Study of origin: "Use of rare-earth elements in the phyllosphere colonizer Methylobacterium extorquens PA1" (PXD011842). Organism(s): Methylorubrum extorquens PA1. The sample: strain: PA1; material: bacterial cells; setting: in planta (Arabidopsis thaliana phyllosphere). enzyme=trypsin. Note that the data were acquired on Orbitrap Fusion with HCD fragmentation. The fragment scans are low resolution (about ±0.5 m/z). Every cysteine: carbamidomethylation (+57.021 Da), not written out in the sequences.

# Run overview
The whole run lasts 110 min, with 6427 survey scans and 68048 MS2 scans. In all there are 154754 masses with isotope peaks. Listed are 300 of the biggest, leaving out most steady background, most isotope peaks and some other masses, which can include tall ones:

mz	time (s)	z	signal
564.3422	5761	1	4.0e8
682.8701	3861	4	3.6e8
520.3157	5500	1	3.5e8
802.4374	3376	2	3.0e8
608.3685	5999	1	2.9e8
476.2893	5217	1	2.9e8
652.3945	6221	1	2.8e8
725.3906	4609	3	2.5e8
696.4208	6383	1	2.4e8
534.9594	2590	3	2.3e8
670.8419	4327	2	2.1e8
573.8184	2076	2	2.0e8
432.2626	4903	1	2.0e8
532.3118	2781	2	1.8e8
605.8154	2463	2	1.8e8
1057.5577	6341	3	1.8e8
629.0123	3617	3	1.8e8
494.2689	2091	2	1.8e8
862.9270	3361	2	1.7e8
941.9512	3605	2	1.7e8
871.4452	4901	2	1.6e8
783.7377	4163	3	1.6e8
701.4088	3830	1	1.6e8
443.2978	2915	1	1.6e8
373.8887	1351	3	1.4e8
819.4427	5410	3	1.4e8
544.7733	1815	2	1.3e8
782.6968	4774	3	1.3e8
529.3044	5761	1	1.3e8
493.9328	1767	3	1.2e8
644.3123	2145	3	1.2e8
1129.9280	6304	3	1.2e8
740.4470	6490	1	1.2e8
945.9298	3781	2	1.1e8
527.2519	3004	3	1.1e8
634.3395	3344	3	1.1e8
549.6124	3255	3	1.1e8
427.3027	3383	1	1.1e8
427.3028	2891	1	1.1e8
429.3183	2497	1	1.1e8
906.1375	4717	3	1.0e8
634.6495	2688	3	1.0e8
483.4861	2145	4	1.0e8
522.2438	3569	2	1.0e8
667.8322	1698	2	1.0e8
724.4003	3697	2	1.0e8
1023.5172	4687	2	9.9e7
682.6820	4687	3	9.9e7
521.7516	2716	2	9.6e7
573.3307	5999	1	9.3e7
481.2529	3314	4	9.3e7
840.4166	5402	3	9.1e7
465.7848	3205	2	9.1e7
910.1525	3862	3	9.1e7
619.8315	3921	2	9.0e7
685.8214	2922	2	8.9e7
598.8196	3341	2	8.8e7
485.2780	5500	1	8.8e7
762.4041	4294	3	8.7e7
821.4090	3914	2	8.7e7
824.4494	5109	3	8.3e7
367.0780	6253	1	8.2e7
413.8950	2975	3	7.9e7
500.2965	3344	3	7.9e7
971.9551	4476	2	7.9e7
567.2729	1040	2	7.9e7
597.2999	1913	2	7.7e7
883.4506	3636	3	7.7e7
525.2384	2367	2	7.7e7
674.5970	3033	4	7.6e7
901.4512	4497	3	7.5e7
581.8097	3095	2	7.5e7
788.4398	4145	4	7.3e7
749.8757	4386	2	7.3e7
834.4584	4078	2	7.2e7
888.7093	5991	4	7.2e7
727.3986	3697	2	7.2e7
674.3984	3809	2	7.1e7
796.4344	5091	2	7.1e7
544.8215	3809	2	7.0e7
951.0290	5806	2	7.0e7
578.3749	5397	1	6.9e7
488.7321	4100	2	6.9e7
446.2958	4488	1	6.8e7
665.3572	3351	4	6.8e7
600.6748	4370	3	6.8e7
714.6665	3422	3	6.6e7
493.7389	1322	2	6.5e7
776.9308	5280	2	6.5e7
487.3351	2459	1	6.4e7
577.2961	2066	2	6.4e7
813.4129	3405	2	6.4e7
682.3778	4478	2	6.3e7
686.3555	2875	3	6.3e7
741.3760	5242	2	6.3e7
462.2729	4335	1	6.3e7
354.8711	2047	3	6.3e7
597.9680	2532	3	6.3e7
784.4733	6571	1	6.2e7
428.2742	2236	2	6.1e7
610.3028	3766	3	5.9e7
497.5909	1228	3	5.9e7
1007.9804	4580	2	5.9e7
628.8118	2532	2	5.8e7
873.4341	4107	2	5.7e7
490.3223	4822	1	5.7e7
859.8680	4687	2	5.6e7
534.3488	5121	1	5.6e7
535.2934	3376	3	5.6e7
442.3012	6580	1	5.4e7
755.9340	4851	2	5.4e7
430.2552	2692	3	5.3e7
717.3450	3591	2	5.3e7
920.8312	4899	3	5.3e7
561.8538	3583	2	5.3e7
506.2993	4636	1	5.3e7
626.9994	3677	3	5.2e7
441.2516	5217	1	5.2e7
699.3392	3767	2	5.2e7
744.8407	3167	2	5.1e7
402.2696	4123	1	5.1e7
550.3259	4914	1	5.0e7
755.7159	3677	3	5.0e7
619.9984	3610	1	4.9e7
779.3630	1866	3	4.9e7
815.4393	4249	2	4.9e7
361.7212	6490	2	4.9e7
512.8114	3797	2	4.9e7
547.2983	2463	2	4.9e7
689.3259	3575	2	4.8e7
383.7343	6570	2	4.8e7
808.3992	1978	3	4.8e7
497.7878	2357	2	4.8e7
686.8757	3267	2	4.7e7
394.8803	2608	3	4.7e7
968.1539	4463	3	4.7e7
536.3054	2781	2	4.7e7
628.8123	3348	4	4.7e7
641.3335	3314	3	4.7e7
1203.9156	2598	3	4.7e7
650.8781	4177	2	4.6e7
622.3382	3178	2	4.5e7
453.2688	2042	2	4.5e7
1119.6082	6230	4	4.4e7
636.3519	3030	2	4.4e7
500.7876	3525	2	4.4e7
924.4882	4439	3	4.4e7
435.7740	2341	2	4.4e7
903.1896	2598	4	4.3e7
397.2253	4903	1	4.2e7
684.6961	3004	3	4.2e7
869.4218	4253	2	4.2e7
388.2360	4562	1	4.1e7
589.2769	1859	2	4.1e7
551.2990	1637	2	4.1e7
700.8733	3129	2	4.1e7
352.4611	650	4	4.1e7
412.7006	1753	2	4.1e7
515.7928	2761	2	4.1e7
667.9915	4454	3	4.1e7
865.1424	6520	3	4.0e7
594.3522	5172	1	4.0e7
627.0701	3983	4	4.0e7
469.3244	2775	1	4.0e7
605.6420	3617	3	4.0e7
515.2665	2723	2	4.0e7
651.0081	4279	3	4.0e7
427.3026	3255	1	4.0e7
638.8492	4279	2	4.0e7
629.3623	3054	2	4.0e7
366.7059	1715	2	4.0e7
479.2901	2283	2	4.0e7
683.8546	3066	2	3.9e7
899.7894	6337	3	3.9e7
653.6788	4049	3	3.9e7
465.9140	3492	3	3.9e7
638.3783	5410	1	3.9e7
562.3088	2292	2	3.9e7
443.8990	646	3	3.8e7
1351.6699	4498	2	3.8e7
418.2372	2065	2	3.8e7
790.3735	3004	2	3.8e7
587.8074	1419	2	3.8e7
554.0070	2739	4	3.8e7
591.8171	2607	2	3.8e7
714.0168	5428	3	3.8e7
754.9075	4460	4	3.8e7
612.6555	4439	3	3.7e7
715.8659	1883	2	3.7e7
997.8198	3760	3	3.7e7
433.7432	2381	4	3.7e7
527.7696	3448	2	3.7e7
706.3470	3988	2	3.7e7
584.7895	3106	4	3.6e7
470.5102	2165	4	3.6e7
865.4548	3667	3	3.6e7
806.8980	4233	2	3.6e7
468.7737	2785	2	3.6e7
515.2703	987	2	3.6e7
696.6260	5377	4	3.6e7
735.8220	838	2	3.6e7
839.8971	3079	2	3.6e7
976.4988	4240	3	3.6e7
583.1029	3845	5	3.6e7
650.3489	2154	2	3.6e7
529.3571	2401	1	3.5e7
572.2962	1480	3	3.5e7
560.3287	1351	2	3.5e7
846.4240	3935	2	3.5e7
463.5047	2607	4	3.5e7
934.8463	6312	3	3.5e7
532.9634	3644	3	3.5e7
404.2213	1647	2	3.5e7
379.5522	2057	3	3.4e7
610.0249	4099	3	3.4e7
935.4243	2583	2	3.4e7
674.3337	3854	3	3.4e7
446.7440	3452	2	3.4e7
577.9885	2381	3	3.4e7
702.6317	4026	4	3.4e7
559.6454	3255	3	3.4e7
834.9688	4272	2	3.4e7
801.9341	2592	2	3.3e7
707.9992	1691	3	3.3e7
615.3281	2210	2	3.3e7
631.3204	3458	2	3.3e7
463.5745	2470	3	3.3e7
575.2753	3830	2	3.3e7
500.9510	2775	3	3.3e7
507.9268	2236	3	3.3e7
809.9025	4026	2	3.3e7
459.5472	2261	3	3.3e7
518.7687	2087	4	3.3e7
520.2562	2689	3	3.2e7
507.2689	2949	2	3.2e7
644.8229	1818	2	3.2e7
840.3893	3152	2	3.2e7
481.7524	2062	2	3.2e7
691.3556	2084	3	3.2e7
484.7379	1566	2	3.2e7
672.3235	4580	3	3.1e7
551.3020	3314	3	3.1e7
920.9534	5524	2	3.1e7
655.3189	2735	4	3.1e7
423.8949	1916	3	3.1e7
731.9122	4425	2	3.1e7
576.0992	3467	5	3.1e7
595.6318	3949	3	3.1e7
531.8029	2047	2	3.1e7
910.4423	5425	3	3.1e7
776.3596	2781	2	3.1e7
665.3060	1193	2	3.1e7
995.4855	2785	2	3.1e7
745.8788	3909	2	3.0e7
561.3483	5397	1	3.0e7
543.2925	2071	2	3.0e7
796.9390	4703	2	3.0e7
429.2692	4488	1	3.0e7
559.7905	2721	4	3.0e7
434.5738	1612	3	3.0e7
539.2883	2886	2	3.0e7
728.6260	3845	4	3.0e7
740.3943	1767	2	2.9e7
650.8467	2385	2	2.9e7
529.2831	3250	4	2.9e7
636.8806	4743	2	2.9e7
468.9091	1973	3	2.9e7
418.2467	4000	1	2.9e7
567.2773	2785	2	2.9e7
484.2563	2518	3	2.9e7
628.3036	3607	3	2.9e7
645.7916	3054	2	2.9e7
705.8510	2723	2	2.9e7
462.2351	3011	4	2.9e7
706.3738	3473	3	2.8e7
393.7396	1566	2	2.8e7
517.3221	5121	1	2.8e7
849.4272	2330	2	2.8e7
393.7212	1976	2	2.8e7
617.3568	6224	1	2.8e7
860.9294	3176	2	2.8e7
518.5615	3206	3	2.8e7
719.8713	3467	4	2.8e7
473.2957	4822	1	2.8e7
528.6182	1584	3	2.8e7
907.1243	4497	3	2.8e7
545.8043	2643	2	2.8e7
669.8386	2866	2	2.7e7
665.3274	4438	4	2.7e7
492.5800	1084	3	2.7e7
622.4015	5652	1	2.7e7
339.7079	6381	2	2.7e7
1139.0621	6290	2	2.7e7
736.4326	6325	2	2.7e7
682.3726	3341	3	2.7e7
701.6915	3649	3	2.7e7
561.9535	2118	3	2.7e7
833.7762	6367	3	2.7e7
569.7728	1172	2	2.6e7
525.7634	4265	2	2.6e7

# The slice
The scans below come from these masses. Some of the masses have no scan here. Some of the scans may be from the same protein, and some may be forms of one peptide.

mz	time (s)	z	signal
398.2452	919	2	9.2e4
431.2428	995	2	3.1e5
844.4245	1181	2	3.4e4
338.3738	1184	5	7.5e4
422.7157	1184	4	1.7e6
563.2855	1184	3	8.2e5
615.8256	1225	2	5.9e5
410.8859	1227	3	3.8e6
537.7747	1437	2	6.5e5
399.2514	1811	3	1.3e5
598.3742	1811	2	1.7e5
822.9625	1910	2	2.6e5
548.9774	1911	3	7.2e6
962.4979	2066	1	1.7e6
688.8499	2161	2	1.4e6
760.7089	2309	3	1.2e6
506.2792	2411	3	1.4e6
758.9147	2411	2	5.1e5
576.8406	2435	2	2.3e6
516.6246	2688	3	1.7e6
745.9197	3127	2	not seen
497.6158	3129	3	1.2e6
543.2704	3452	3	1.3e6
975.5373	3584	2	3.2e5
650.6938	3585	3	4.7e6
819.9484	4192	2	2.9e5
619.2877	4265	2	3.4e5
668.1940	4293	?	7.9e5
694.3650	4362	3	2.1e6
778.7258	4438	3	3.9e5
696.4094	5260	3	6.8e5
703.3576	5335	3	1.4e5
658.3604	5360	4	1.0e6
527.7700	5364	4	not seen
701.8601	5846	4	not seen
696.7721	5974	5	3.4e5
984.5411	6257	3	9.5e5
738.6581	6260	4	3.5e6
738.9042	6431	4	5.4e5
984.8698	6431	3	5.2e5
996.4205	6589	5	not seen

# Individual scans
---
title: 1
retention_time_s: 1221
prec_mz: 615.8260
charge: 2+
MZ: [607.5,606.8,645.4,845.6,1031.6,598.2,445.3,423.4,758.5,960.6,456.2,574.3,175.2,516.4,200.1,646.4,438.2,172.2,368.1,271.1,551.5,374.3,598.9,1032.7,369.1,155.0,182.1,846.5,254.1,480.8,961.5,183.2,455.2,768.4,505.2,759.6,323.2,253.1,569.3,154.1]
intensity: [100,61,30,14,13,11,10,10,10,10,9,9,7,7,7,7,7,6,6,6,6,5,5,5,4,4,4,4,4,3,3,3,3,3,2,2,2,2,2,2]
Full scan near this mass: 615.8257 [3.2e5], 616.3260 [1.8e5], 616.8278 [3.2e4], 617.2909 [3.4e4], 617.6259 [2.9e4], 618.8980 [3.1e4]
Fragment ions: 175.2 (y1 +R), 374.3 (y3 +AK), 445.3 (y4 +A), 574.3 (y5 +E), 645.4 (y6 +A), 323.2 (y6++), 758.5 (y7 +I), 845.6 (y8 +S), 423.4 (y8++), 960.6 (y9 +D), 480.8 (y9++), 1031.6 (y10 +A), 516.4 (y10++), 200.1 (b2 +QA), 271.1 (b3 +A), 182.1 (b2-H2O), 253.1 (b3-H2O), 254.1 (b3-NH3), 455.2 (b5-H2O), 456.2 (b5-NH3), 569.3 (b6-NH3), 768.4 (b8-H2O), 172.2 (a2), 606.8 (precursor-H2O++), 646.4 (y6 isotope), 759.6 (y7 isotope), 846.5 (y8 isotope), 961.5 (y9 isotope), 1032.7 (y10 isotope)
Peptide call: QAADSIAEAAKR - 99%
Source protein: Small ribosomal subunit protein uS2 (rpsB, A9W4G3, Methylorubrum extorquens)

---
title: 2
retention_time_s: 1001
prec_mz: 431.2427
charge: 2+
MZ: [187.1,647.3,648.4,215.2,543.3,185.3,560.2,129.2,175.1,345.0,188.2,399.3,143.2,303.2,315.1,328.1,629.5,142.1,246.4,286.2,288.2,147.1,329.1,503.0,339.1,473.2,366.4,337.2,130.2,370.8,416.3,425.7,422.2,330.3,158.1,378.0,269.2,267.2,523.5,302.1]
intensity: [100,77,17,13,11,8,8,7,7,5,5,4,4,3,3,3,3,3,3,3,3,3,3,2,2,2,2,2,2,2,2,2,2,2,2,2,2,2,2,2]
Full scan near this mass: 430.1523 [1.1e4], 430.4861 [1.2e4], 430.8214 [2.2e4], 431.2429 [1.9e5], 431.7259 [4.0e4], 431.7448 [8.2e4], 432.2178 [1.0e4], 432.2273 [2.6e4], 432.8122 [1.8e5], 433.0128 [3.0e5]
Fragment ions: 175.1 (y1 +R), 303.2 (y2 +Q), 416.3 (y3 +I), 647.3 (y6 +SGS), 215.2 (b2 +TI), 302.1 (b3 +S), 158.1 (y1-NH3), 286.2 (y2-NH3), 543.3 (y5-NH3), 187.1 (a2), 648.4 (y6 isotope)
Peptide call: TISGSIQR - 99%
Source protein: Small ribosomal subunit protein uS2 (rpsB, A9W4G3, Methylorubrum extorquens)

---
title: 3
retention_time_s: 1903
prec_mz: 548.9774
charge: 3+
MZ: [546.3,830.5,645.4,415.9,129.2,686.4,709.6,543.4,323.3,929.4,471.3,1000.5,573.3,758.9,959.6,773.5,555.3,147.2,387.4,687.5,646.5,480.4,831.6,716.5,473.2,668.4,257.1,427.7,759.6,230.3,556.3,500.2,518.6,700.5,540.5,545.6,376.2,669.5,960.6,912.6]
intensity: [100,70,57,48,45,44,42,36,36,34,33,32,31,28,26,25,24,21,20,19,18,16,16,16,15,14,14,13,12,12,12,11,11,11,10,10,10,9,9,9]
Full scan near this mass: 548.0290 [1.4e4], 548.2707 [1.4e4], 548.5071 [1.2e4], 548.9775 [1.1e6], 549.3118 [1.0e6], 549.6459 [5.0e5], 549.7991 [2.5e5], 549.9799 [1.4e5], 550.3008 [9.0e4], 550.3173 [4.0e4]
Fragment ions: 147.2 (y1 +K), 376.2 (y3 +TK), 546.3 (y5 +GL), 645.4 (y6 +V), 323.3 (y6++), 716.5 (y7 +A), 773.5 (y8 +G), 387.4 (y8++), 830.5 (y9 +G), 415.9 (y9++), 959.6 (y10 +E), 480.4 (y10++), 709.6 (y14++), 758.9 (y15++ +V), 573.3 (b5), 686.4 (b6 +L), 929.4 (b9 +EGG), 1000.5 (b10 +A), 257.1 (y2-H2O), 700.5 (y14-H2O++), 555.3 (b5-H2O), 668.4 (b6-H2O), 427.7 (b8-H2O++), 471.3 (y4-H2O or y10-H2O++), 543.4 (precursor-H2O+++), 646.5 (y6 isotope), 687.5 (b6 isotope), 831.6 (y9 isotope), 960.6 (y10 isotope)
Peptide call: KVDETLEGGAVGLTKK - 99%
Source protein: Small ribosomal subunit protein uS2 (rpsB, A9W4G3, Methylorubrum extorquens)

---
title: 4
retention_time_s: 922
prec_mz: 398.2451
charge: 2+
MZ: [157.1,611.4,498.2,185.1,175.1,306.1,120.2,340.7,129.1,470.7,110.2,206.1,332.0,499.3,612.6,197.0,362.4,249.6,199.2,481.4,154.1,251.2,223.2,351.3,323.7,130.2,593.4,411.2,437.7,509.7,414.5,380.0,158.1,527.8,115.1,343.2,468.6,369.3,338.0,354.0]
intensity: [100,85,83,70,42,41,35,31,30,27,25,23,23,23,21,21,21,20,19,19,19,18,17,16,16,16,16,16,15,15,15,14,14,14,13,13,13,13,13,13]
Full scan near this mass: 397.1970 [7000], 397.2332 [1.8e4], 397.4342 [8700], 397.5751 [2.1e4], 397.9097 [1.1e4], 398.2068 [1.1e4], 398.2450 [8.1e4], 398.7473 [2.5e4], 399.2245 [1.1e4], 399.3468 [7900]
Fragment ions: 175.1 (y1 +R), 411.2 (y3 +HV), 498.2 (y4 +S), 249.6 (y4++), 611.4 (y5 +L), 306.1 (y5++), 185.1 (b2 +AL), 157.1 (a2 or y1-H2O), 110.2 (imm. H), 499.3 (y4 isotope), 612.6 (y5 isotope)
Peptide call: ALLSHVR - 99%
Source protein: HAD family hydrolase (KEC54_22460, A0AAX3WCC0, Methylorubrum extorquens)

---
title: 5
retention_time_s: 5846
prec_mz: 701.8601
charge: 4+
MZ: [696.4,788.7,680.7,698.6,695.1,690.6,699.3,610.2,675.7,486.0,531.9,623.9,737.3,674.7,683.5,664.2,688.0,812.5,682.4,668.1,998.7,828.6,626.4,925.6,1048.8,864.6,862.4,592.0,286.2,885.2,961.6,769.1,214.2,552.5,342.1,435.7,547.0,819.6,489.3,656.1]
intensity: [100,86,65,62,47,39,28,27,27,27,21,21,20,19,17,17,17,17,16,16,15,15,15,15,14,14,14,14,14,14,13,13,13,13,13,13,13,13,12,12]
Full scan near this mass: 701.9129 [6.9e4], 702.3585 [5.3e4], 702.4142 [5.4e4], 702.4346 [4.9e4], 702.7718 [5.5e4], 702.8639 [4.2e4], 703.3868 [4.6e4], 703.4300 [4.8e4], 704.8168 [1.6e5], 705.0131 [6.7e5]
Fragment ions: nothing assigned
Peptide call: no peptide assigned

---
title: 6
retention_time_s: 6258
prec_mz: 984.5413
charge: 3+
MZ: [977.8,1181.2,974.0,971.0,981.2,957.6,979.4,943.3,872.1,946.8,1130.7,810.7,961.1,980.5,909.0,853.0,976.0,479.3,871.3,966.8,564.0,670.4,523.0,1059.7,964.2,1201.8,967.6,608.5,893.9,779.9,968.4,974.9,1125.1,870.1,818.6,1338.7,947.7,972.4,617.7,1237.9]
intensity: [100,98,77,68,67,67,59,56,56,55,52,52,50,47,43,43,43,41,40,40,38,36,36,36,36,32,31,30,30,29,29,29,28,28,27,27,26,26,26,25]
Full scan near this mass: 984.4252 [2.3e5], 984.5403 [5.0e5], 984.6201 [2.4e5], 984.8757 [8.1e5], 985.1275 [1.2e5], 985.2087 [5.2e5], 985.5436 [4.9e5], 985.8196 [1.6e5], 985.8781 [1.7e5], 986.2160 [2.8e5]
Fragment ions: 818.6 (y8), 1059.7 (y10 +LQ), 1130.7 (y11 +A), 1201.8 (y12 +A), 1338.7 (y13 +H), 810.7 (y16++ +PAL), 479.3 (b4), 617.7 (b11++), 870.1 (b25+++)
Peptide call: NNIHIIDLAQTVPALHAALQAVSDTVAR - 90%
Source protein: Small ribosomal subunit protein uS2 (rpsB, A9W4G3, Methylorubrum extorquens)

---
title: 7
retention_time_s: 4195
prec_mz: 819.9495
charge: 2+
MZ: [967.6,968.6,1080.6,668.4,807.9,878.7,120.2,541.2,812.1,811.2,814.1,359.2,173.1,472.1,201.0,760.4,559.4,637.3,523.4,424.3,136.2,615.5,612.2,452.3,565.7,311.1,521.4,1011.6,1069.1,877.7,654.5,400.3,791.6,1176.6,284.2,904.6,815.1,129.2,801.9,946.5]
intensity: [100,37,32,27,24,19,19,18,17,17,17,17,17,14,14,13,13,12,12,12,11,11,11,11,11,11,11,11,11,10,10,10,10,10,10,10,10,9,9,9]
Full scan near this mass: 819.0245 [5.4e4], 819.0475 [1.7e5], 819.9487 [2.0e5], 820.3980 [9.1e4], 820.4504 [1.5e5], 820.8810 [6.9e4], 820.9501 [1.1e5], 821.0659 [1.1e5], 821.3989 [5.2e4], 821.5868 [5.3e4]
Fragment ions: 472.1 (y4), 668.4 (y6 +PV), 967.6 (y9 +PAM), 1080.6 (y10 +L), 201.0 (b2 +TV), 559.4 (b6), 284.2 (b3-H2O), 541.2 (b6-H2O), 654.5 (b7-H2O), 173.1 (a2), 811.2 (precursor-H2O++), 968.6 (y9 isotope)
Peptide call: TVTASVLPAMPVPAER - 90%
Source protein: DUF1194 domain-containing protein (KEC54_07670, A0AAX3WKU9, Methylorubrum extorquens)

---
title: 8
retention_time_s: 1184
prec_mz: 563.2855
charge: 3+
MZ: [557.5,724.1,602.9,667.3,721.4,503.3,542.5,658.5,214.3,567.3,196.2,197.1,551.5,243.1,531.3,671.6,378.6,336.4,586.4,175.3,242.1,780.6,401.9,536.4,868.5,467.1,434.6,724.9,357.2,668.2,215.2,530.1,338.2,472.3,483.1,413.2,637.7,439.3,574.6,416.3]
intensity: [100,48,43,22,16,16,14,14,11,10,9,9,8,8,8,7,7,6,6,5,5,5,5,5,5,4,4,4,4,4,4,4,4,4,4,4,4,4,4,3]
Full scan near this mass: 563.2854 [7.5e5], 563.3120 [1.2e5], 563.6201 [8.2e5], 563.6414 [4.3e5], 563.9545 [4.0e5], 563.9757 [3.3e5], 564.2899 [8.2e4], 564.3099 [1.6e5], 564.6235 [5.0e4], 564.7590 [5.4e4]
Fragment ions: 175.3 (y1 +R), 721.4 (y6), 868.5 (y7 +F), 503.3 (y8++ +H), 567.3 (y10++ +GA), 602.9 (y11++ +A), 667.3 (y12++ +E), 724.1 (y13++ +L), 780.6 (y14++ +L), 242.1 (b2 +QL), 658.5 (y12-H2O++), 338.2 (b3-NH3), 214.3 (a2), 557.5 (precursor-H2O+++)
Peptide call: QLLEAGAHFGHQSHR - 99%
Source protein: Small ribosomal subunit protein uS2 (rpsB, A9W4G3, Methylorubrum extorquens)

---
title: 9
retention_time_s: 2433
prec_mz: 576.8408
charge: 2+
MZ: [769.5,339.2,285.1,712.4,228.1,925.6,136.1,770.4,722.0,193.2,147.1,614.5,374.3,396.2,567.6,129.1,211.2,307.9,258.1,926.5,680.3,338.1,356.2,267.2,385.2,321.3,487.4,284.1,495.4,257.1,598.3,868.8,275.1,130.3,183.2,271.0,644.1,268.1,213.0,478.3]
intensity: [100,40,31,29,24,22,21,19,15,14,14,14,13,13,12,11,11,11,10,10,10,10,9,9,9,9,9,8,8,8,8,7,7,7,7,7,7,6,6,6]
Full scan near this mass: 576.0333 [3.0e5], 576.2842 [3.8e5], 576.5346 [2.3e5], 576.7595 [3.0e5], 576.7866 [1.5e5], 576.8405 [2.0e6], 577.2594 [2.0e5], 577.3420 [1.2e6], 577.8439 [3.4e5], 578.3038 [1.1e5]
Fragment ions: 147.1 (y1 +K), 275.1 (y2 +Q), 374.3 (y3 +V), 487.4 (y4 +L), 712.4 (y6 +PQ), 769.5 (y7 +G), 385.2 (y7++), 925.6 (y9 +GV), 228.1 (b2 +LN), 285.1 (b3 +G), 129.1 (y1-H2O), 258.1 (y2-NH3), 598.3 (y5-NH3), 211.2 (b2-NH3), 267.2 (b3-H2O), 356.2 (a4 or y3-H2O), 770.4 (y7 isotope), 926.5 (y9 isotope)
Peptide call: LNGVGPQLVQK - 99%
Source protein: Small ribosomal subunit protein uS2 (rpsB, A9W4G3, Methylorubrum extorquens)

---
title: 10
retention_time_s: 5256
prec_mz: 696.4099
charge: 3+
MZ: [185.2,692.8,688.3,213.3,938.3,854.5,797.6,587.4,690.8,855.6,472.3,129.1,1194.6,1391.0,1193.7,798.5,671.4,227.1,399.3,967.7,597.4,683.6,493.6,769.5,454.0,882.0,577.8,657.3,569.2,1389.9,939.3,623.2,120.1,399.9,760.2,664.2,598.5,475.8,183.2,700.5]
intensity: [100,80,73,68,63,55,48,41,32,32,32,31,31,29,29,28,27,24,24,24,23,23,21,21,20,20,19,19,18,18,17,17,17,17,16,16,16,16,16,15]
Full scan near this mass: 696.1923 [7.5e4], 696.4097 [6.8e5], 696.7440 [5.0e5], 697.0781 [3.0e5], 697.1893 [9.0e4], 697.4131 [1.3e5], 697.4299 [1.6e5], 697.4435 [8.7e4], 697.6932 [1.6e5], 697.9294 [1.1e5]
Fragment ions: 472.3 (y4), 587.4 (y5 +D), 700.5 (y6 +L), 797.6 (y7 +P), 399.3 (y7++), 854.5 (y8 +G), 967.7 (y9 +I), 1193.7 (y11 +PE), 597.4 (y11++), 1389.9 (y13 +PV), 882.0 (y16++ +DEK), 938.3 (y17++ +L), 213.3 (b2 +IV), 683.6 (y6-NH3), 185.2 (a2), 690.8 (precursor-H2O+++), 798.5 (y7 isotope), 855.6 (y8 isotope)
Peptide call: IVLDEKPVPEIGPLDALIR - 99%
Source protein: NAD(P)-dependent alcohol dehydrogenase (KEC54_19310, A0AAX3WB77, Methylorubrum extorquens)

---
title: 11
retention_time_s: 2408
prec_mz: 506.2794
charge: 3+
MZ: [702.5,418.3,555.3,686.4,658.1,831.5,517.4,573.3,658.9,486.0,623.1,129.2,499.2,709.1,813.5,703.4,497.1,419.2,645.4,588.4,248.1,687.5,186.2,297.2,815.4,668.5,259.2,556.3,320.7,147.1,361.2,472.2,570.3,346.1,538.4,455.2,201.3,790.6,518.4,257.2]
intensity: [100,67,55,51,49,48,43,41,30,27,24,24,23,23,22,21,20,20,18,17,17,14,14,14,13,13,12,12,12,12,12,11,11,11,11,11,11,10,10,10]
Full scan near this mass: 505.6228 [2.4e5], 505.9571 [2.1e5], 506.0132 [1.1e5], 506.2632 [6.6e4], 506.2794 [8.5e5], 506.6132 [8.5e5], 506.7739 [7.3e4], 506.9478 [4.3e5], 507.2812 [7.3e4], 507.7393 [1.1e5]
Relative to scan 3, the neutral mass is about 128.09 Da lighter. Shared peaks include that scan's b5, b6 and y1. Shifted by that mass, divided by the ion's charge: that scan's y3 to 248.1 (y2 here), y5 to 418.3 (y4 here), y6 to 517.4 (y5 here), y6++ to 259.2 (y5++ here), y7 to 588.4 (y6 here).
Fragment ions: 147.1 (y1 +K), 248.1 (y2 +T), 361.2 (y3 +L), 418.3 (y4 +G), 517.4 (y5 +V), 259.2 (y5++), 588.4 (y6 +A), 702.5 (y8 +GG), 831.5 (y9 +E), 573.3 (b5), 686.4 (b6 +L), 815.4 (b7 +E), 555.3 (b5-H2O), 668.5 (b6-H2O), 645.4 (y7 or y13++), 419.2 (y4 isotope), 518.4 (y5 isotope), 687.5 (b6 isotope), 703.4 (y8 isotope)
Peptide call: KVDETLEGGAVGLTK - 99%
Source protein: Small ribosomal subunit protein uS2 (rpsB, A9W4G3, Methylorubrum extorquens)

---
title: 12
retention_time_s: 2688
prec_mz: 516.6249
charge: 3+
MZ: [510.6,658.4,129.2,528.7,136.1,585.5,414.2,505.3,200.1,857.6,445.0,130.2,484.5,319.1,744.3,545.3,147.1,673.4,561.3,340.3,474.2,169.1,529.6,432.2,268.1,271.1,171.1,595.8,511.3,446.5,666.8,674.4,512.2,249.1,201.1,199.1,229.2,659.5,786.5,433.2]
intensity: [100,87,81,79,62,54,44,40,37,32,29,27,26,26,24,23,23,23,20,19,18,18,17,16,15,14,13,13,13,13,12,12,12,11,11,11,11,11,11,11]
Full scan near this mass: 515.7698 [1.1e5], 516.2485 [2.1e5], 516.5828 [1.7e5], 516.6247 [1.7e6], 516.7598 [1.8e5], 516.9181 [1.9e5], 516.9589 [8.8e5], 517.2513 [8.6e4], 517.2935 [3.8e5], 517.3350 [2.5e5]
Fragment ions: 147.1 (y1 +K), 414.2 (y4 +PAV), 561.3 (y5 +F), 658.4 (y6 +P), 786.5 (y7 +K), 857.6 (y8 +A), 528.7 (y10++ +AQ), 585.5 (y11++ +L), 666.8 (y12++ +Y), 129.2 (y1-H2O), 229.2 (y2-NH3), 545.3 (b5-H2O), 673.4 (b6-H2O), 474.2 (b4-H2O or y13+++), 510.6 (precursor-H2O+++), 136.1 (imm. Y), 659.5 (y6 isotope), 674.4 (b6-H2O isotope)
Peptide call: QSYLAQAKPFPAVK - 99%
Source protein: a variant or close relative of HAD family hydrolase (KEC54_22460, A0AAX3WCC0, Methylorubrum extorquens)

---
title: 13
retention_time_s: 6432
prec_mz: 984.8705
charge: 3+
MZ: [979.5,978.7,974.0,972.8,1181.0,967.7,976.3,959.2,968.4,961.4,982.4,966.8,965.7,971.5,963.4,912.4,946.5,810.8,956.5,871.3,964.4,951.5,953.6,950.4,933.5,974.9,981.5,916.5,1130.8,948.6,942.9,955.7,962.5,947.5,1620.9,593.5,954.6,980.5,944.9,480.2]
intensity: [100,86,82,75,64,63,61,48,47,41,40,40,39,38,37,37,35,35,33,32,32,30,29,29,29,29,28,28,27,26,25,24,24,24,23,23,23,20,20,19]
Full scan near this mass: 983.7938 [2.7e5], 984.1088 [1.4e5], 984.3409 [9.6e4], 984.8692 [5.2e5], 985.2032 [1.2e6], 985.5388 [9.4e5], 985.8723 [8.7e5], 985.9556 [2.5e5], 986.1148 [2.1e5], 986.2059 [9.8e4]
Fragment ions: 946.5 (y9), 1130.8 (y11 +AL), 810.8 (y16++), 1181.0 (y23++), 480.2 (b4), 593.5 (b5 +I), 912.4 (b17++), 916.5 (b8-H2O)
Peptide call: N(deam)NIHIIDLAQTVPALHAALQAVSDTVAR - 35%; or NN(deam)IHIIDLAQTVPALHAALQAVSDTVAR - 20%; or NNIHIIDLAQ(deam)TVPALHAALQAVSDTVAR - 10%; or anything else - 35%
Source protein: Small ribosomal subunit protein uS2 (rpsB, A9W4G3, Methylorubrum extorquens), if the peptide is right

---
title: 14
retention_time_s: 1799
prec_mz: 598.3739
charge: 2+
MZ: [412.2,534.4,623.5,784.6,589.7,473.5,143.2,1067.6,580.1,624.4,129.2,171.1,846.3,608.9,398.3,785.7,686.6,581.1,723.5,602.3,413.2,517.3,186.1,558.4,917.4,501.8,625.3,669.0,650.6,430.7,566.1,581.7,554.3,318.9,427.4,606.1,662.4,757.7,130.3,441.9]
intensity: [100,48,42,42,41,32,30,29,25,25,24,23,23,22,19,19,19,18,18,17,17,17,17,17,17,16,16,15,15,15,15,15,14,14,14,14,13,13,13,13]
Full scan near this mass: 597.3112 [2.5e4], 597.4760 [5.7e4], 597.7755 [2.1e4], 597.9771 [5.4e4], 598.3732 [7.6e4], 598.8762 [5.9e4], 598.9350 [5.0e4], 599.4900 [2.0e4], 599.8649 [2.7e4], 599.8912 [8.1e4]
Fragment ions: 412.2 (y4), 624.4 (y6 +LV), 723.5 (y7 +V), 1067.6 (y11), 534.4 (y11++), 186.1 (b2 +KG), 784.6 (b8), 554.3 (b6-H2O), 589.7 (precursor-H2O++), 413.2 (y4 isotope), 785.7 (b8 isotope)
Peptide call: KGTSVVLVPPAK - 90%
Source protein: Putative ATP-independent RNA helicase, DEAD/DEAH-box family protein (TK0001_0872, A0A2N9AJF3, Methylorubrum extorquens)

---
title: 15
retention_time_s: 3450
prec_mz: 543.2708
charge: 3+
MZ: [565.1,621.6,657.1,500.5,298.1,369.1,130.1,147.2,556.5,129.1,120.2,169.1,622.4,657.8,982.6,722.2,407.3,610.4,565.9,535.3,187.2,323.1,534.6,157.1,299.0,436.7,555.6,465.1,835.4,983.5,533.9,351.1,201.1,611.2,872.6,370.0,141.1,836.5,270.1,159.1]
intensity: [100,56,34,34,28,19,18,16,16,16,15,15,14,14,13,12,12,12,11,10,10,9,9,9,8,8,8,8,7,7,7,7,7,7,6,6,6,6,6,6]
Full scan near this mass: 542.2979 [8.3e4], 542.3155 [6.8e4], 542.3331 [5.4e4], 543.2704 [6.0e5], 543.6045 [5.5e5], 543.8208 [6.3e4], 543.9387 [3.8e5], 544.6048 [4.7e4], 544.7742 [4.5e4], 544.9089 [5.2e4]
Fragment ions: 147.2 (y1 +K), 407.3 (y3 +LF), 465.1 (y7++), 565.1 (y9++ +EA), 621.6 (y10++ +I), 657.1 (y11++ +A), 187.2 (b2 +EG), 129.1 (y1-H2O), 130.1 (y1-NH3), 982.6 (y8-NH3), 169.1 (b2-H2O), 298.1 (b3-H2O), 369.1 (b4-H2O), 159.1 (a2), 120.2 (imm. F), 370.0 (b4-H2O isotope), 983.5 (y8-NH3 isotope)
Peptide call: EGEAIEAYRSDLFK - 99%
Source protein: HAD family hydrolase (KEC54_22460, A0AAX3WCC0, Methylorubrum extorquens)

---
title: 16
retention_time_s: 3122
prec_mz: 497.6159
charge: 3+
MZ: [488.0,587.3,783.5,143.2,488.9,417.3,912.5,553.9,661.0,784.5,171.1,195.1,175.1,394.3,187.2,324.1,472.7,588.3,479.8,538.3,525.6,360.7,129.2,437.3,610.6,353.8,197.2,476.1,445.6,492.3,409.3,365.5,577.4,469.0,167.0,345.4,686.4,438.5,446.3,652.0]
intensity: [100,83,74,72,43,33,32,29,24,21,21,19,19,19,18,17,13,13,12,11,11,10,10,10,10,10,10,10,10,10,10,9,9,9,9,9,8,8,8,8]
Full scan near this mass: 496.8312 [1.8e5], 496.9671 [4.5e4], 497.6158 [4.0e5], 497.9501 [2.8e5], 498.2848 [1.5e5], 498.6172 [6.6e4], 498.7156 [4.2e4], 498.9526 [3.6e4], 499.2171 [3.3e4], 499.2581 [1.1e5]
Fragment ions: 175.1 (y1 +R), 417.3 (y3 +IE), 587.3 (y5 +GI), 686.4 (y6 +V), 783.5 (y7 +P), 912.5 (y8 +E), 525.6 (y9++ +H), 553.9 (y10++ +G), 610.6 (y11++ +I), 661.0 (y12++ +T), 171.1 (b2 +GL), 652.0 (y12-H2O++), 394.3 (b8-H2O++), 143.2 (a2), 588.3 (y5 isotope), 784.5 (y7 isotope)
Peptide call: GLTIGHEPVGIIER - 50%; or GLTIGHEPVGLIER - 50%
Source protein: NAD(P)-dependent alcohol dehydrogenase (KEC54_19310, A0AAX3WB77, Methylorubrum extorquens)

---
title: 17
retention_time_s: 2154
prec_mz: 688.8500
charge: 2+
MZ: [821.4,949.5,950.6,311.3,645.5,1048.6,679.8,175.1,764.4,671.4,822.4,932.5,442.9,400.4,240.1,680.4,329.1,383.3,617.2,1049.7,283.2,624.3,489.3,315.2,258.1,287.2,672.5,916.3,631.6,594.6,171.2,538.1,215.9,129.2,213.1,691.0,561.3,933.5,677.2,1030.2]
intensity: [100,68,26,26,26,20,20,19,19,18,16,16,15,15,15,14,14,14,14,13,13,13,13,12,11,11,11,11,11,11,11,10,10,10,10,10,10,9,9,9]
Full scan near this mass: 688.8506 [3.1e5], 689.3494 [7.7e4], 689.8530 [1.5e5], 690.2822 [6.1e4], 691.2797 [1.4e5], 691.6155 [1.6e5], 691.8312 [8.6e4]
Fragment ions: 175.1 (y1 +R), 489.3 (y4 +EGQ), 617.2 (y5 +Q), 764.4 (y6 +F), 821.4 (y7 +G), 949.5 (y8 +Q), 1048.6 (y9 +V), 171.2 (b2 +LG), 258.1 (b3 +S), 329.1 (b4 +A), 932.5 (y8-NH3), 240.1 (b3-H2O), 311.3 (b4-H2O), 679.8 (precursor-H2O++), 822.4 (y7 isotope), 933.5 (y8-NH3 isotope), 950.6 (y8 isotope), 1049.7 (y9 isotope)
Peptide call: LGSAVQGFQEGQR - 99%
Source protein: NAD(P)-dependent alcohol dehydrogenase (KEC54_19310, A0AAX3WB77, Methylorubrum extorquens)

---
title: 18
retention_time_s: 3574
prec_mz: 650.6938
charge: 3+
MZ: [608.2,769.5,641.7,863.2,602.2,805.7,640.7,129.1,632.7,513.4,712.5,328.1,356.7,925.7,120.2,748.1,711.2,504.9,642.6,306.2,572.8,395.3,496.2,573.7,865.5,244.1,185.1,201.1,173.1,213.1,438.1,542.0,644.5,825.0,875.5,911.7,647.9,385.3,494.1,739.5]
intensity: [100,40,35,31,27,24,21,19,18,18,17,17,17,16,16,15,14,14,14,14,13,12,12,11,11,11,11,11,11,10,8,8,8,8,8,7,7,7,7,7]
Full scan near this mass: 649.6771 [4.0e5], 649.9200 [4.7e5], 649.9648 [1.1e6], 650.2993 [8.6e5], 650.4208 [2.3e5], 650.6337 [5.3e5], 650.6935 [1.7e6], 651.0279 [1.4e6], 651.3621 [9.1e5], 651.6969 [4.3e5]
Against scan 9, the neutral mass is about 797.39 Da heavier. Recurring here: that scan's y6, y7, y7++ and y9.
Fragment ions: 712.5 (y6), 356.7 (y6++), 769.5 (y7 +G), 385.3 (y7++), 925.7 (y9 +GV), 640.7 (y12++ +KLN), 748.1 (y14++ +LT), 805.7 (y15++ +D), 863.2 (y16++ +D), 608.2 (y17+++ +P), 129.1 (b2 +GA), 513.4 (b10++), 542.0 (b11++ +G), 438.1 (b5-H2O)
Peptide call: GAPDDLTKLNGVGPQLVQK - 99%
Source protein: Small ribosomal subunit protein uS2 (rpsB, A9W4G3, Methylorubrum extorquens)

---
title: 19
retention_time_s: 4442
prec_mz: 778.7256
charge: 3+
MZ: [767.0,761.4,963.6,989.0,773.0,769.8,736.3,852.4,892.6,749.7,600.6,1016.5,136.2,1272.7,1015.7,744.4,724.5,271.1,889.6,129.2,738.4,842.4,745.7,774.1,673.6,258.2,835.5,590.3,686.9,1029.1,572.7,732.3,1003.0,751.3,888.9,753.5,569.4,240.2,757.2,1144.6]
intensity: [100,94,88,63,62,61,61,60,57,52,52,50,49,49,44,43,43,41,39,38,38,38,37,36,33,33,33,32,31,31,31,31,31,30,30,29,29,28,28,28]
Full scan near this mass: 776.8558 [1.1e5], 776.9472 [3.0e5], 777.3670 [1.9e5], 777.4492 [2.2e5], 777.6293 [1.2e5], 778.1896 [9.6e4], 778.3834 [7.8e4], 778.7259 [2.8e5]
Fragment ions: 736.3 (y7), 892.6 (y9 +GV), 963.6 (y10 +A), 271.1 (b2 +(carb)-AR), 724.5 (b6), 852.4 (b8 +GA), 1015.7 (b9 +Y), 1144.6 (b10 +E), 572.7 (b10++), 1272.7 (b11 +Q), 753.5 (a7), 835.5 (y8 or b16++), 773.0 (precursor-H2O+++), 136.2 (imm. Y)
Peptide call: (carb)-ARPQVEGAYEQVAGVAQAAYGR - 35%; or anything else - 65%
Source protein: CsbD family protein (BK022_12060, A0A1S1P5S2, Methylorubrum extorquens), if the peptide is right

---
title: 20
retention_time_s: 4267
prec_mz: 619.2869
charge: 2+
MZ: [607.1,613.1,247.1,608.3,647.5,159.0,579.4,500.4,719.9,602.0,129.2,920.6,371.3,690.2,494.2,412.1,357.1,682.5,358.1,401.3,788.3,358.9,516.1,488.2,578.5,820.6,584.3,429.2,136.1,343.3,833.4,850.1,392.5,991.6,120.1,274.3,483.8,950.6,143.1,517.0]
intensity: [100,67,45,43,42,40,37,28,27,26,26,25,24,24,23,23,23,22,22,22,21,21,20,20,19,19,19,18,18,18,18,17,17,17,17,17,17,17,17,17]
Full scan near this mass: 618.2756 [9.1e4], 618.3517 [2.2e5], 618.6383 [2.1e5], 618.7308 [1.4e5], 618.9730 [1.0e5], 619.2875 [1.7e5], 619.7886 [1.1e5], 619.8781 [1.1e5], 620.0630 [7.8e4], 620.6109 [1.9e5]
Fragment ions: 274.3 (y2 +VR), 371.3 (y3 +P), 500.4 (y4 +E), 647.5 (y5 +F), 833.4 (y6 +W), 920.6 (y7 +S), 991.6 (y8 +A), 247.1 (b2 +MD), 120.1 (imm. F), 159.0 (imm. W)
Peptide call: MDASWFEPVR - 99%
Source protein: Ceramidase (BK022_16785, A0A1S1P392, Methylorubrum extorquens)

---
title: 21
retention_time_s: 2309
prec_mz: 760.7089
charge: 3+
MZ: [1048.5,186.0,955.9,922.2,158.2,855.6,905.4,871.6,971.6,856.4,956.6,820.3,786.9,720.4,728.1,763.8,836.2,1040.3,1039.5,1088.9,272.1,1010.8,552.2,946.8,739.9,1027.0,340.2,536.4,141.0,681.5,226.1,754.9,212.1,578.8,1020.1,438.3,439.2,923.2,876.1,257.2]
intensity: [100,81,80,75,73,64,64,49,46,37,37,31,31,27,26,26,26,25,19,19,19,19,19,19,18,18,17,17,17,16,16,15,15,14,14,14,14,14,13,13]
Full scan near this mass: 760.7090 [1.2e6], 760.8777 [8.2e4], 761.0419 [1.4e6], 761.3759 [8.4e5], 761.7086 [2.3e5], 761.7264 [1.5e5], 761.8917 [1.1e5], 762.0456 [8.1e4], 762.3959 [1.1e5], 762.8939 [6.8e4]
Fragment ions: 438.3 (y3 +YQK), 552.2 (y4 +N), 681.5 (y5 +E), 728.1 (y13++), 763.8 (y14++ +A), 820.3 (y15++ +L), 855.6 (y16++ +A), 905.4 (y17++ +V), 955.9 (y18++ +T), 186.0 (b2 +NA), 922.2 (b19++), 257.2 (y2-H2O), 226.1 (b3-NH3), 158.2 (a2)
Peptide call: NAGQTVALASSGKADEVENYQK - 90%
Source protein: HAD family hydrolase (KEC54_22460, A0AAX3WCC0, Methylorubrum extorquens)

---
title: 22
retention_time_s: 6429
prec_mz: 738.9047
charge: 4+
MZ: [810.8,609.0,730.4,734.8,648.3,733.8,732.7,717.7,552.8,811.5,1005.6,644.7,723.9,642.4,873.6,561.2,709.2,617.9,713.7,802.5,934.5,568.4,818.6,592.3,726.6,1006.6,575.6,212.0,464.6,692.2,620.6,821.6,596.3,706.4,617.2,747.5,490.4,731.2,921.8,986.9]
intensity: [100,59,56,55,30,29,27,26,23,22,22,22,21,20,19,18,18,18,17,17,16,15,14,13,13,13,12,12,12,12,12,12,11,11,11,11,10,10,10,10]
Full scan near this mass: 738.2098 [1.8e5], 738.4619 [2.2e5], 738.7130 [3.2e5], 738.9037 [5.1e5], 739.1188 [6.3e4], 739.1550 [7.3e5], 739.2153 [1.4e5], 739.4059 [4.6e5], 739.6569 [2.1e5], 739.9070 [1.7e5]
Fragment ions: 561.2 (y5), 648.3 (y6 +S), 747.5 (y7 +V), 818.6 (y8 +A), 726.6 (y14++), 810.8 (y16++ +PA), 706.4 (b6), 934.5 (b8 +DL), 1005.6 (b9 +A), 617.9 (b11++ +QT), 212.0 (b2-H2O), 730.4 (y7-NH3 or b21-H2O+++), 734.8 (precursor-H2O++++), 1006.6 (b9 isotope)
Peptide call: N(deam)NIHIIDLAQTVPALHAALQAVSDTVAR - 45%; or NN(deam)IHIIDLAQTVPALHAALQAVSDTVAR - 40%; or anything else - 15%
Source protein: Small ribosomal subunit protein uS2 (rpsB, A9W4G3, Methylorubrum extorquens)

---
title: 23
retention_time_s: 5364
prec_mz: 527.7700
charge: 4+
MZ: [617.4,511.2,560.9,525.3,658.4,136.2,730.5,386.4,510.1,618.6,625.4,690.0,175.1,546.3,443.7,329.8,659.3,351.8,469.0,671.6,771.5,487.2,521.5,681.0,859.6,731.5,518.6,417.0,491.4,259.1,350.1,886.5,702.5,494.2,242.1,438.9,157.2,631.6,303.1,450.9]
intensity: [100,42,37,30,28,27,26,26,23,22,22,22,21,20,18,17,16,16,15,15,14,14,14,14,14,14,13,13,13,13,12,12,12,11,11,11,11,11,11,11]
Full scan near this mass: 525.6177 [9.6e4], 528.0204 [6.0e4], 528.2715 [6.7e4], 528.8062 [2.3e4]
Fragment ions: 175.1 (y1 +R), 303.1 (y2 +Q), 511.2 (y4 +AH), 658.4 (y5 +F), 329.8 (y5++), 771.5 (y6 +L), 386.4 (y6++), 886.5 (y7 +D), 525.3 (y8++ +Y), 560.9 (y9++ +A), 625.4 (y10++ +E), 690.0 (y11++ +E), 546.3 (b4), 617.4 (b5 +A), 730.5 (b6 +I), 859.6 (b7 +E), 157.2 (y1-H2O), 702.5 (a6), 136.2 (imm. Y), 618.6 (b5 isotope), 731.5 (b6 isotope)
Peptide call: FRLEAIEEAYDLFAHQR - 99%
Source protein: NAD(P)-dependent alcohol dehydrogenase (KEC54_19310, A0AAX3WB77, Methylorubrum extorquens)

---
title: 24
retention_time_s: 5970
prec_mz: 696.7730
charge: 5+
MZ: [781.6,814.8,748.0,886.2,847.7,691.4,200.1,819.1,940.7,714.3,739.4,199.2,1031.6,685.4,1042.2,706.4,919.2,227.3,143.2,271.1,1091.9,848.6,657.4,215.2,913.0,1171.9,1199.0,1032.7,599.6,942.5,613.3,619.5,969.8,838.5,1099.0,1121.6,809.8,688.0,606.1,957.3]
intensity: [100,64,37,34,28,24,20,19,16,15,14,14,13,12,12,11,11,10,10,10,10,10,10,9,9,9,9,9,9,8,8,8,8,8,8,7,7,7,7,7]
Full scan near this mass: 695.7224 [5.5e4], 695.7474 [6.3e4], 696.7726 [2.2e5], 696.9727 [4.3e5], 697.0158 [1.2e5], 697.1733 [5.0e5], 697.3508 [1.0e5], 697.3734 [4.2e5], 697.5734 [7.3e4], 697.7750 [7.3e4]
Fragment ions: 706.4 (y6), 1031.6 (y9 +PDI), 819.1 (y14++), 969.8 (y17++ +DAD), 685.4 (y18+++ +D), 748.0 (y20+++ +TS), 1171.9 (y21++ +T), 781.6 (y21+++), 814.8 (y22+++ +V), 847.7 (y23+++ +V), 886.2 (y24+++ +D), 919.2 (y25+++ +V), 227.3 (b2 +IL), 613.3 (b6), 739.4 (b21+++), 1099.0 (b21-H2O++), 199.2 (a2), 1032.7 (y9 isotope)
Peptide call: ILGITDLVDVVTTSDDADRSKPHPDIFEAVLK - 99%
Source protein: HAD family hydrolase (KEC54_22460, A0AAX3WCC0, Methylorubrum extorquens)

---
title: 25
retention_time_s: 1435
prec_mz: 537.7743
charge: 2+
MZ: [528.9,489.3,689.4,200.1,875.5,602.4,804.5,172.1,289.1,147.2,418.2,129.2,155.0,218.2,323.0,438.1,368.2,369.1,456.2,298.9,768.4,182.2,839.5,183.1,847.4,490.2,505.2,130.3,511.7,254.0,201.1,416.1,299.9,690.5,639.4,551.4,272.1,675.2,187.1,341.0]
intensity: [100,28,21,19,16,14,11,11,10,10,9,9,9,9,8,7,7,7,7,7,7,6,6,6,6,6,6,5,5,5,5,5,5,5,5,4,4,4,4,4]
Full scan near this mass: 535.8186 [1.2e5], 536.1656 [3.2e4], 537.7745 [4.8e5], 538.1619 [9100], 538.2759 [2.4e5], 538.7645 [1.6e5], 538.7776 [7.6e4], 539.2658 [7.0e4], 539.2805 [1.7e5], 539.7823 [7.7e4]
Compared with scan 1, the neutral mass is about 156.10 Da lighter. The peaks in common include scan 1's b2. Shifted by that mass: scan 1's y3 to 218.2 (y2 here), y4 to 289.1 (y3 here), y5 to 418.2 (y4 here), y6 to 489.3 (y5 here), y7 to 602.4 (y6 here).
Fragment ions: 147.2 (y1 +K), 218.2 (y2 +A), 289.1 (y3 +A), 418.2 (y4 +E), 489.3 (y5 +A), 602.4 (y6 +I), 689.4 (y7 +S), 804.5 (y8 +D), 875.5 (y9 +A), 200.1 (b2 +QA), 129.2 (y1-H2O), 182.2 (b2-H2O), 254.0 (b3-NH3), 368.2 (b4-H2O), 456.2 (b5-NH3), 639.4 (b7-H2O), 768.4 (b8-H2O), 839.5 (b9-H2O), 172.1 (a2), 528.9 (precursor-H2O++), 490.2 (y5 isotope), 690.5 (y7 isotope)
Peptide call: QAADSIAEAAK - 99%
Source protein: Small ribosomal subunit protein uS2 (rpsB, A9W4G3, Methylorubrum extorquens)

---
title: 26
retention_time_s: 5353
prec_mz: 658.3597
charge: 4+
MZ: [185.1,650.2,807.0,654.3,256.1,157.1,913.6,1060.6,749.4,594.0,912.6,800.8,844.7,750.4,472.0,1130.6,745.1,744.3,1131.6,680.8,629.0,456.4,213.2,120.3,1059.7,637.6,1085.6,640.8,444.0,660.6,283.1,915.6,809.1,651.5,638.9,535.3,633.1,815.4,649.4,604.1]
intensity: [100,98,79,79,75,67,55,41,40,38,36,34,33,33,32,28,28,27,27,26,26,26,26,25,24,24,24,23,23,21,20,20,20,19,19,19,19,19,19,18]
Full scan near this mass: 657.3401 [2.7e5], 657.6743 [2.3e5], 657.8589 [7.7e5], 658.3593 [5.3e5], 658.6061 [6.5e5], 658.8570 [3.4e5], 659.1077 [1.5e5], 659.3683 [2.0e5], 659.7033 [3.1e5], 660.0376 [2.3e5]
Fragment ions: nothing assigned
Peptide call: unassigned

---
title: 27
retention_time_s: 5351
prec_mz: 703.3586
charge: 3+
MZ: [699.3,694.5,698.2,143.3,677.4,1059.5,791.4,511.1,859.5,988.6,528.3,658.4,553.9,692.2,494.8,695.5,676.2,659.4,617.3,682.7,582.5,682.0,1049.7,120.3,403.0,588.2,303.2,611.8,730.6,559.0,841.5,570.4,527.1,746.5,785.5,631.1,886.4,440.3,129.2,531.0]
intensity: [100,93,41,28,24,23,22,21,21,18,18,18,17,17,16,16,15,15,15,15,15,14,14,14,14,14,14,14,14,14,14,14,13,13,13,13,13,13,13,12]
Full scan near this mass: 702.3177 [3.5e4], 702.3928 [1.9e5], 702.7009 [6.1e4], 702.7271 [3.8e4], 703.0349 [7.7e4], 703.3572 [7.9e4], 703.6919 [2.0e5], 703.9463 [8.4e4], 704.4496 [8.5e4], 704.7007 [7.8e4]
Same neutral mass as scan 23, at another charge and at about the same time. The peaks in common include that scan's b5, b6, b7, y2, y4, y5 and y7.
Fragment ions: 303.2 (y2 +QR), 440.3 (y3 +H), 511.1 (y4 +A), 658.4 (y5 +F), 886.4 (y7 +DL), 1049.7 (y8 +Y), 746.5 (y12++), 617.3 (b5), 730.6 (b6 +I), 859.5 (b7 +E), 988.6 (b8 +E), 494.8 (b8++), 1059.5 (b9 +A), 611.8 (b10++ +Y), 528.3 (b4-H2O), 841.5 (b7-H2O)
Peptide call: FRLEAIEEAYDLFAHQR - 99%
Source protein: NAD(P)-dependent alcohol dehydrogenase (KEC54_19310, A0AAX3WB77, Methylorubrum extorquens)

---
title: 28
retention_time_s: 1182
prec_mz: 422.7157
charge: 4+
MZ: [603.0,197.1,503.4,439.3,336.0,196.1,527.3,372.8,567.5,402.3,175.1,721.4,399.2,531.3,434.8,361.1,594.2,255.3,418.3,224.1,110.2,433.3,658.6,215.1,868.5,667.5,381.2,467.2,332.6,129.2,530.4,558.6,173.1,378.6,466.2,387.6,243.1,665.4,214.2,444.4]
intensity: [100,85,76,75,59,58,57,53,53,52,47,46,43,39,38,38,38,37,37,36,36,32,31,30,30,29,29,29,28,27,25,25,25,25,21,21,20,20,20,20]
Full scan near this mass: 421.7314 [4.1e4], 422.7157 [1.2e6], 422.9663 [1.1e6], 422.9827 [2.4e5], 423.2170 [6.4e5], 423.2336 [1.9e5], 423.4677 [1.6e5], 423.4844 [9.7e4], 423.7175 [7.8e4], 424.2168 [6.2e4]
Same neutral mass as scan 8, in a different charge state and at about the same time. Shared peaks include that scan's y1, y6, y7, y8++, y10++, y11++ and y12++.
Fragment ions: 175.1 (y1 +R), 399.2 (y3 +SH), 527.3 (y4 +Q), 332.6 (y5++ +H), 721.4 (y6 +G), 868.5 (y7 +F), 434.8 (y7++), 503.4 (y8++ +H), 336.0 (y8+++), 567.5 (y10++ +GA), 378.6 (y10+++), 603.0 (y11++ +A), 667.5 (y12++ +E), 381.2 (y3-H2O), 224.1 (b2-H2O), 466.2 (b4-H2O), 467.2 (b4-NH3), 665.4 (b7-H2O), 214.2 (a2), 418.3 (precursor-H2O++++), 110.2 (imm. H)
Peptide call: QLLEAGAHFGHQSHR - 99%
Source protein: Small ribosomal subunit protein uS2 (rpsB, A9W4G3, Methylorubrum extorquens)

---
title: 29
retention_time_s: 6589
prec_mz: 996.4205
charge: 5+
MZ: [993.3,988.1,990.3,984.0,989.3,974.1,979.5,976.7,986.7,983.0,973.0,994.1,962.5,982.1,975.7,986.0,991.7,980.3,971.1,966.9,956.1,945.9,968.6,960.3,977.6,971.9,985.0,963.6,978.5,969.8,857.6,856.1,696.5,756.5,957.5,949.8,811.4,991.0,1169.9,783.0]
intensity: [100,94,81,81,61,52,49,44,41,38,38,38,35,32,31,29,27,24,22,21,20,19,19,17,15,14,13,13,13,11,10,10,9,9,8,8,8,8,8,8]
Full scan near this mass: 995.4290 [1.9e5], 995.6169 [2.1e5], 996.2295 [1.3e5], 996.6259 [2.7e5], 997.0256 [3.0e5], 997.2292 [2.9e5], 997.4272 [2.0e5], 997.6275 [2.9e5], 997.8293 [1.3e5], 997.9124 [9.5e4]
Fragment ions: nothing assigned
Peptide call: no reliable match

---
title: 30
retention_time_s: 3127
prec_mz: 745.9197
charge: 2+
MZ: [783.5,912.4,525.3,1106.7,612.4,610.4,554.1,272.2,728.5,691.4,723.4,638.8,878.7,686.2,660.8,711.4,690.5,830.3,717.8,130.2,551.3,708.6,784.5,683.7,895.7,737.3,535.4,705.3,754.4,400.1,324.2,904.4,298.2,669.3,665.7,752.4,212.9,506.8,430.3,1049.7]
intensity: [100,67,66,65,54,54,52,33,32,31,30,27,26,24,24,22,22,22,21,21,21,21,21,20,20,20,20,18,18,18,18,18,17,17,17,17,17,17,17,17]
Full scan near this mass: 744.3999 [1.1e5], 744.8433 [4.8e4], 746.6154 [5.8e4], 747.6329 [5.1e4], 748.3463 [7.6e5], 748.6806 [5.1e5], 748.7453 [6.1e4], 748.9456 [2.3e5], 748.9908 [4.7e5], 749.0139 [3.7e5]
Fragment ions: 686.2 (y6), 783.5 (y7 +P), 912.4 (y8 +E), 1049.7 (y9 +H), 525.3 (y9++), 1106.7 (y10 +G), 554.1 (y10++), 610.4 (y11++ +I), 660.8 (y12++ +T), 717.8 (y13++ +L), 272.2 (b3 +GLT), 904.4 (b9), 690.5 (b7-H2O), 551.3 (a6), 708.6 (b7 or y13-H2O++), 784.5 (y7 isotope)
Peptide call: GLTIGHEPVGIIER - 50%; or GLTIGHEPVGLIER - 50%
Source protein: NAD(P)-dependent alcohol dehydrogenase (KEC54_19310, A0AAX3WB77, Methylorubrum extorquens)

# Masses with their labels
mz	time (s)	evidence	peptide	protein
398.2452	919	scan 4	ALLSHVR	HAD family hydrolase (A0AAX3WCC0)
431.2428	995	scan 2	TISGSIQR	rpsB
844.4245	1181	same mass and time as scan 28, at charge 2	QLLEAGAHFGHQSHR	rpsB
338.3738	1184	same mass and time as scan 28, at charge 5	QLLEAGAHFGHQSHR	rpsB
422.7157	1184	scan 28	QLLEAGAHFGHQSHR	rpsB
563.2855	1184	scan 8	QLLEAGAHFGHQSHR	rpsB
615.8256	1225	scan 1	QAADSIAEAAKR	rpsB
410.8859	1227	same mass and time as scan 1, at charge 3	QAADSIAEAAKR	rpsB
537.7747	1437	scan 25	QAADSIAEAAK	rpsB
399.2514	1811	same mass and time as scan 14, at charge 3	KGTSVVLVPPAK	Putative ATP-independent RNA helicase, DEAD/DEAH-box family protein (A0A2N9AJF3)
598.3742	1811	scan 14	KGTSVVLVPPAK	Putative ATP-independent RNA helicase, DEAD/DEAH-box family protein (A0A2N9AJF3)
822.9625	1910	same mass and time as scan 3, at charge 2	KVDETLEGGAVGLTKK	rpsB
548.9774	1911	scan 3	KVDETLEGGAVGLTKK	rpsB
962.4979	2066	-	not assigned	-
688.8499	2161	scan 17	LGSAVQGFQEGQR	NAD(P)-dependent alcohol dehydrogenase (A0AAX3WB77)
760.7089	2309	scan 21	NAGQTVALASSGKADEVENYQK	HAD family hydrolase (A0AAX3WCC0)
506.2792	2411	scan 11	KVDETLEGGAVGLTK	rpsB
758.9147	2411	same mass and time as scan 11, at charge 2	KVDETLEGGAVGLTK	rpsB
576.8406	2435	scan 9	LNGVGPQLVQK	rpsB
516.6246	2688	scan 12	QSYLAQAKPFPAVK	a variant or close relative of HAD family hydrolase (A0AAX3WCC0)
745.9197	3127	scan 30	GLTIGHEPVGIIER (I or L uncertain)	NAD(P)-dependent alcohol dehydrogenase (A0AAX3WB77)
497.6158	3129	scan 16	GLTIGHEPVGIIER (I or L uncertain)	NAD(P)-dependent alcohol dehydrogenase (A0AAX3WB77)
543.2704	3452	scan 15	EGEAIEAYRSDLFK	HAD family hydrolase (A0AAX3WCC0)
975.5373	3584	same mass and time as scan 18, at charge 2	GAPDDLTKLNGVGPQLVQK	rpsB
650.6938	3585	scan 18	GAPDDLTKLNGVGPQLVQK	rpsB
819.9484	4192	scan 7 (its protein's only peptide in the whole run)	TVTASVLPAMPVPAER	DUF1194 domain-containing protein (A0AAX3WKU9) (rests on one peptide)
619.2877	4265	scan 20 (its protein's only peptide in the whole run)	MDASWFEPVR	Ceramidase (A0A1S1P392) (rests on one peptide)
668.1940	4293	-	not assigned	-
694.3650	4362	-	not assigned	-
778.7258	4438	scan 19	(carb)-ARPQVEGAYEQVAGVAQAAYGR (only a guess)	CsbD family protein (A0A1S1P5S2), if the peptide is right
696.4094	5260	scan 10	IVLDEKPVPEIGPLDALIR	NAD(P)-dependent alcohol dehydrogenase (A0AAX3WB77)
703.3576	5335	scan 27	FRLEAIEEAYDLFAHQR	NAD(P)-dependent alcohol dehydrogenase (A0AAX3WB77)
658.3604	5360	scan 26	not assigned	-
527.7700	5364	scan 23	FRLEAIEEAYDLFAHQR	NAD(P)-dependent alcohol dehydrogenase (A0AAX3WB77)
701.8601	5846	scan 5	not assigned	-
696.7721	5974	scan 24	ILGITDLVDVVTTSDDADRSKPHPDIFEAVLK	HAD family hydrolase (A0AAX3WCC0)
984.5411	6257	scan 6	NNIHIIDLAQTVPALHAALQAVSDTVAR	rpsB
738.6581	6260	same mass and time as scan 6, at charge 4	NNIHIIDLAQTVPALHAALQAVSDTVAR	rpsB
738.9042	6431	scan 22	N(deam)NIHIIDLAQTVPALHAALQAVSDTVAR (site uncertain)	rpsB
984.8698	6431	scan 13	N(deam)NIHIIDLAQTVPALHAALQAVSDTVAR (only a guess)	rpsB, if the peptide is right
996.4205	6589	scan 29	not assigned	-

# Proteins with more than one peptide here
- Scans 1, 2, 3, 6, 8, 9, 11, 18, 22, 25 and 28: 9 peptides of Small ribosomal subunit protein uS2 (rpsB, A9W4G3, Methylorubrum extorquens). These scans cover residues 9-23, 37-64, 76-87, 107-114, 117-132 and 286-304 of its 355 residues. Scan 13 may belong here too.
- Scans 4, 12, 15, 21 and 24: 5 peptides of HAD family hydrolase (KEC54_22460, A0AAX3WCC0, Methylorubrum extorquens) or of its close relatives.
- Scans 10, 16, 17, 23, 27 and 30: 4 peptides of NAD(P)-dependent alcohol dehydrogenase (KEC54_19310, A0AAX3WB77, Methylorubrum extorquens). These scans cover residues 31-49, 72-98 and 347-363 of its 373 residues.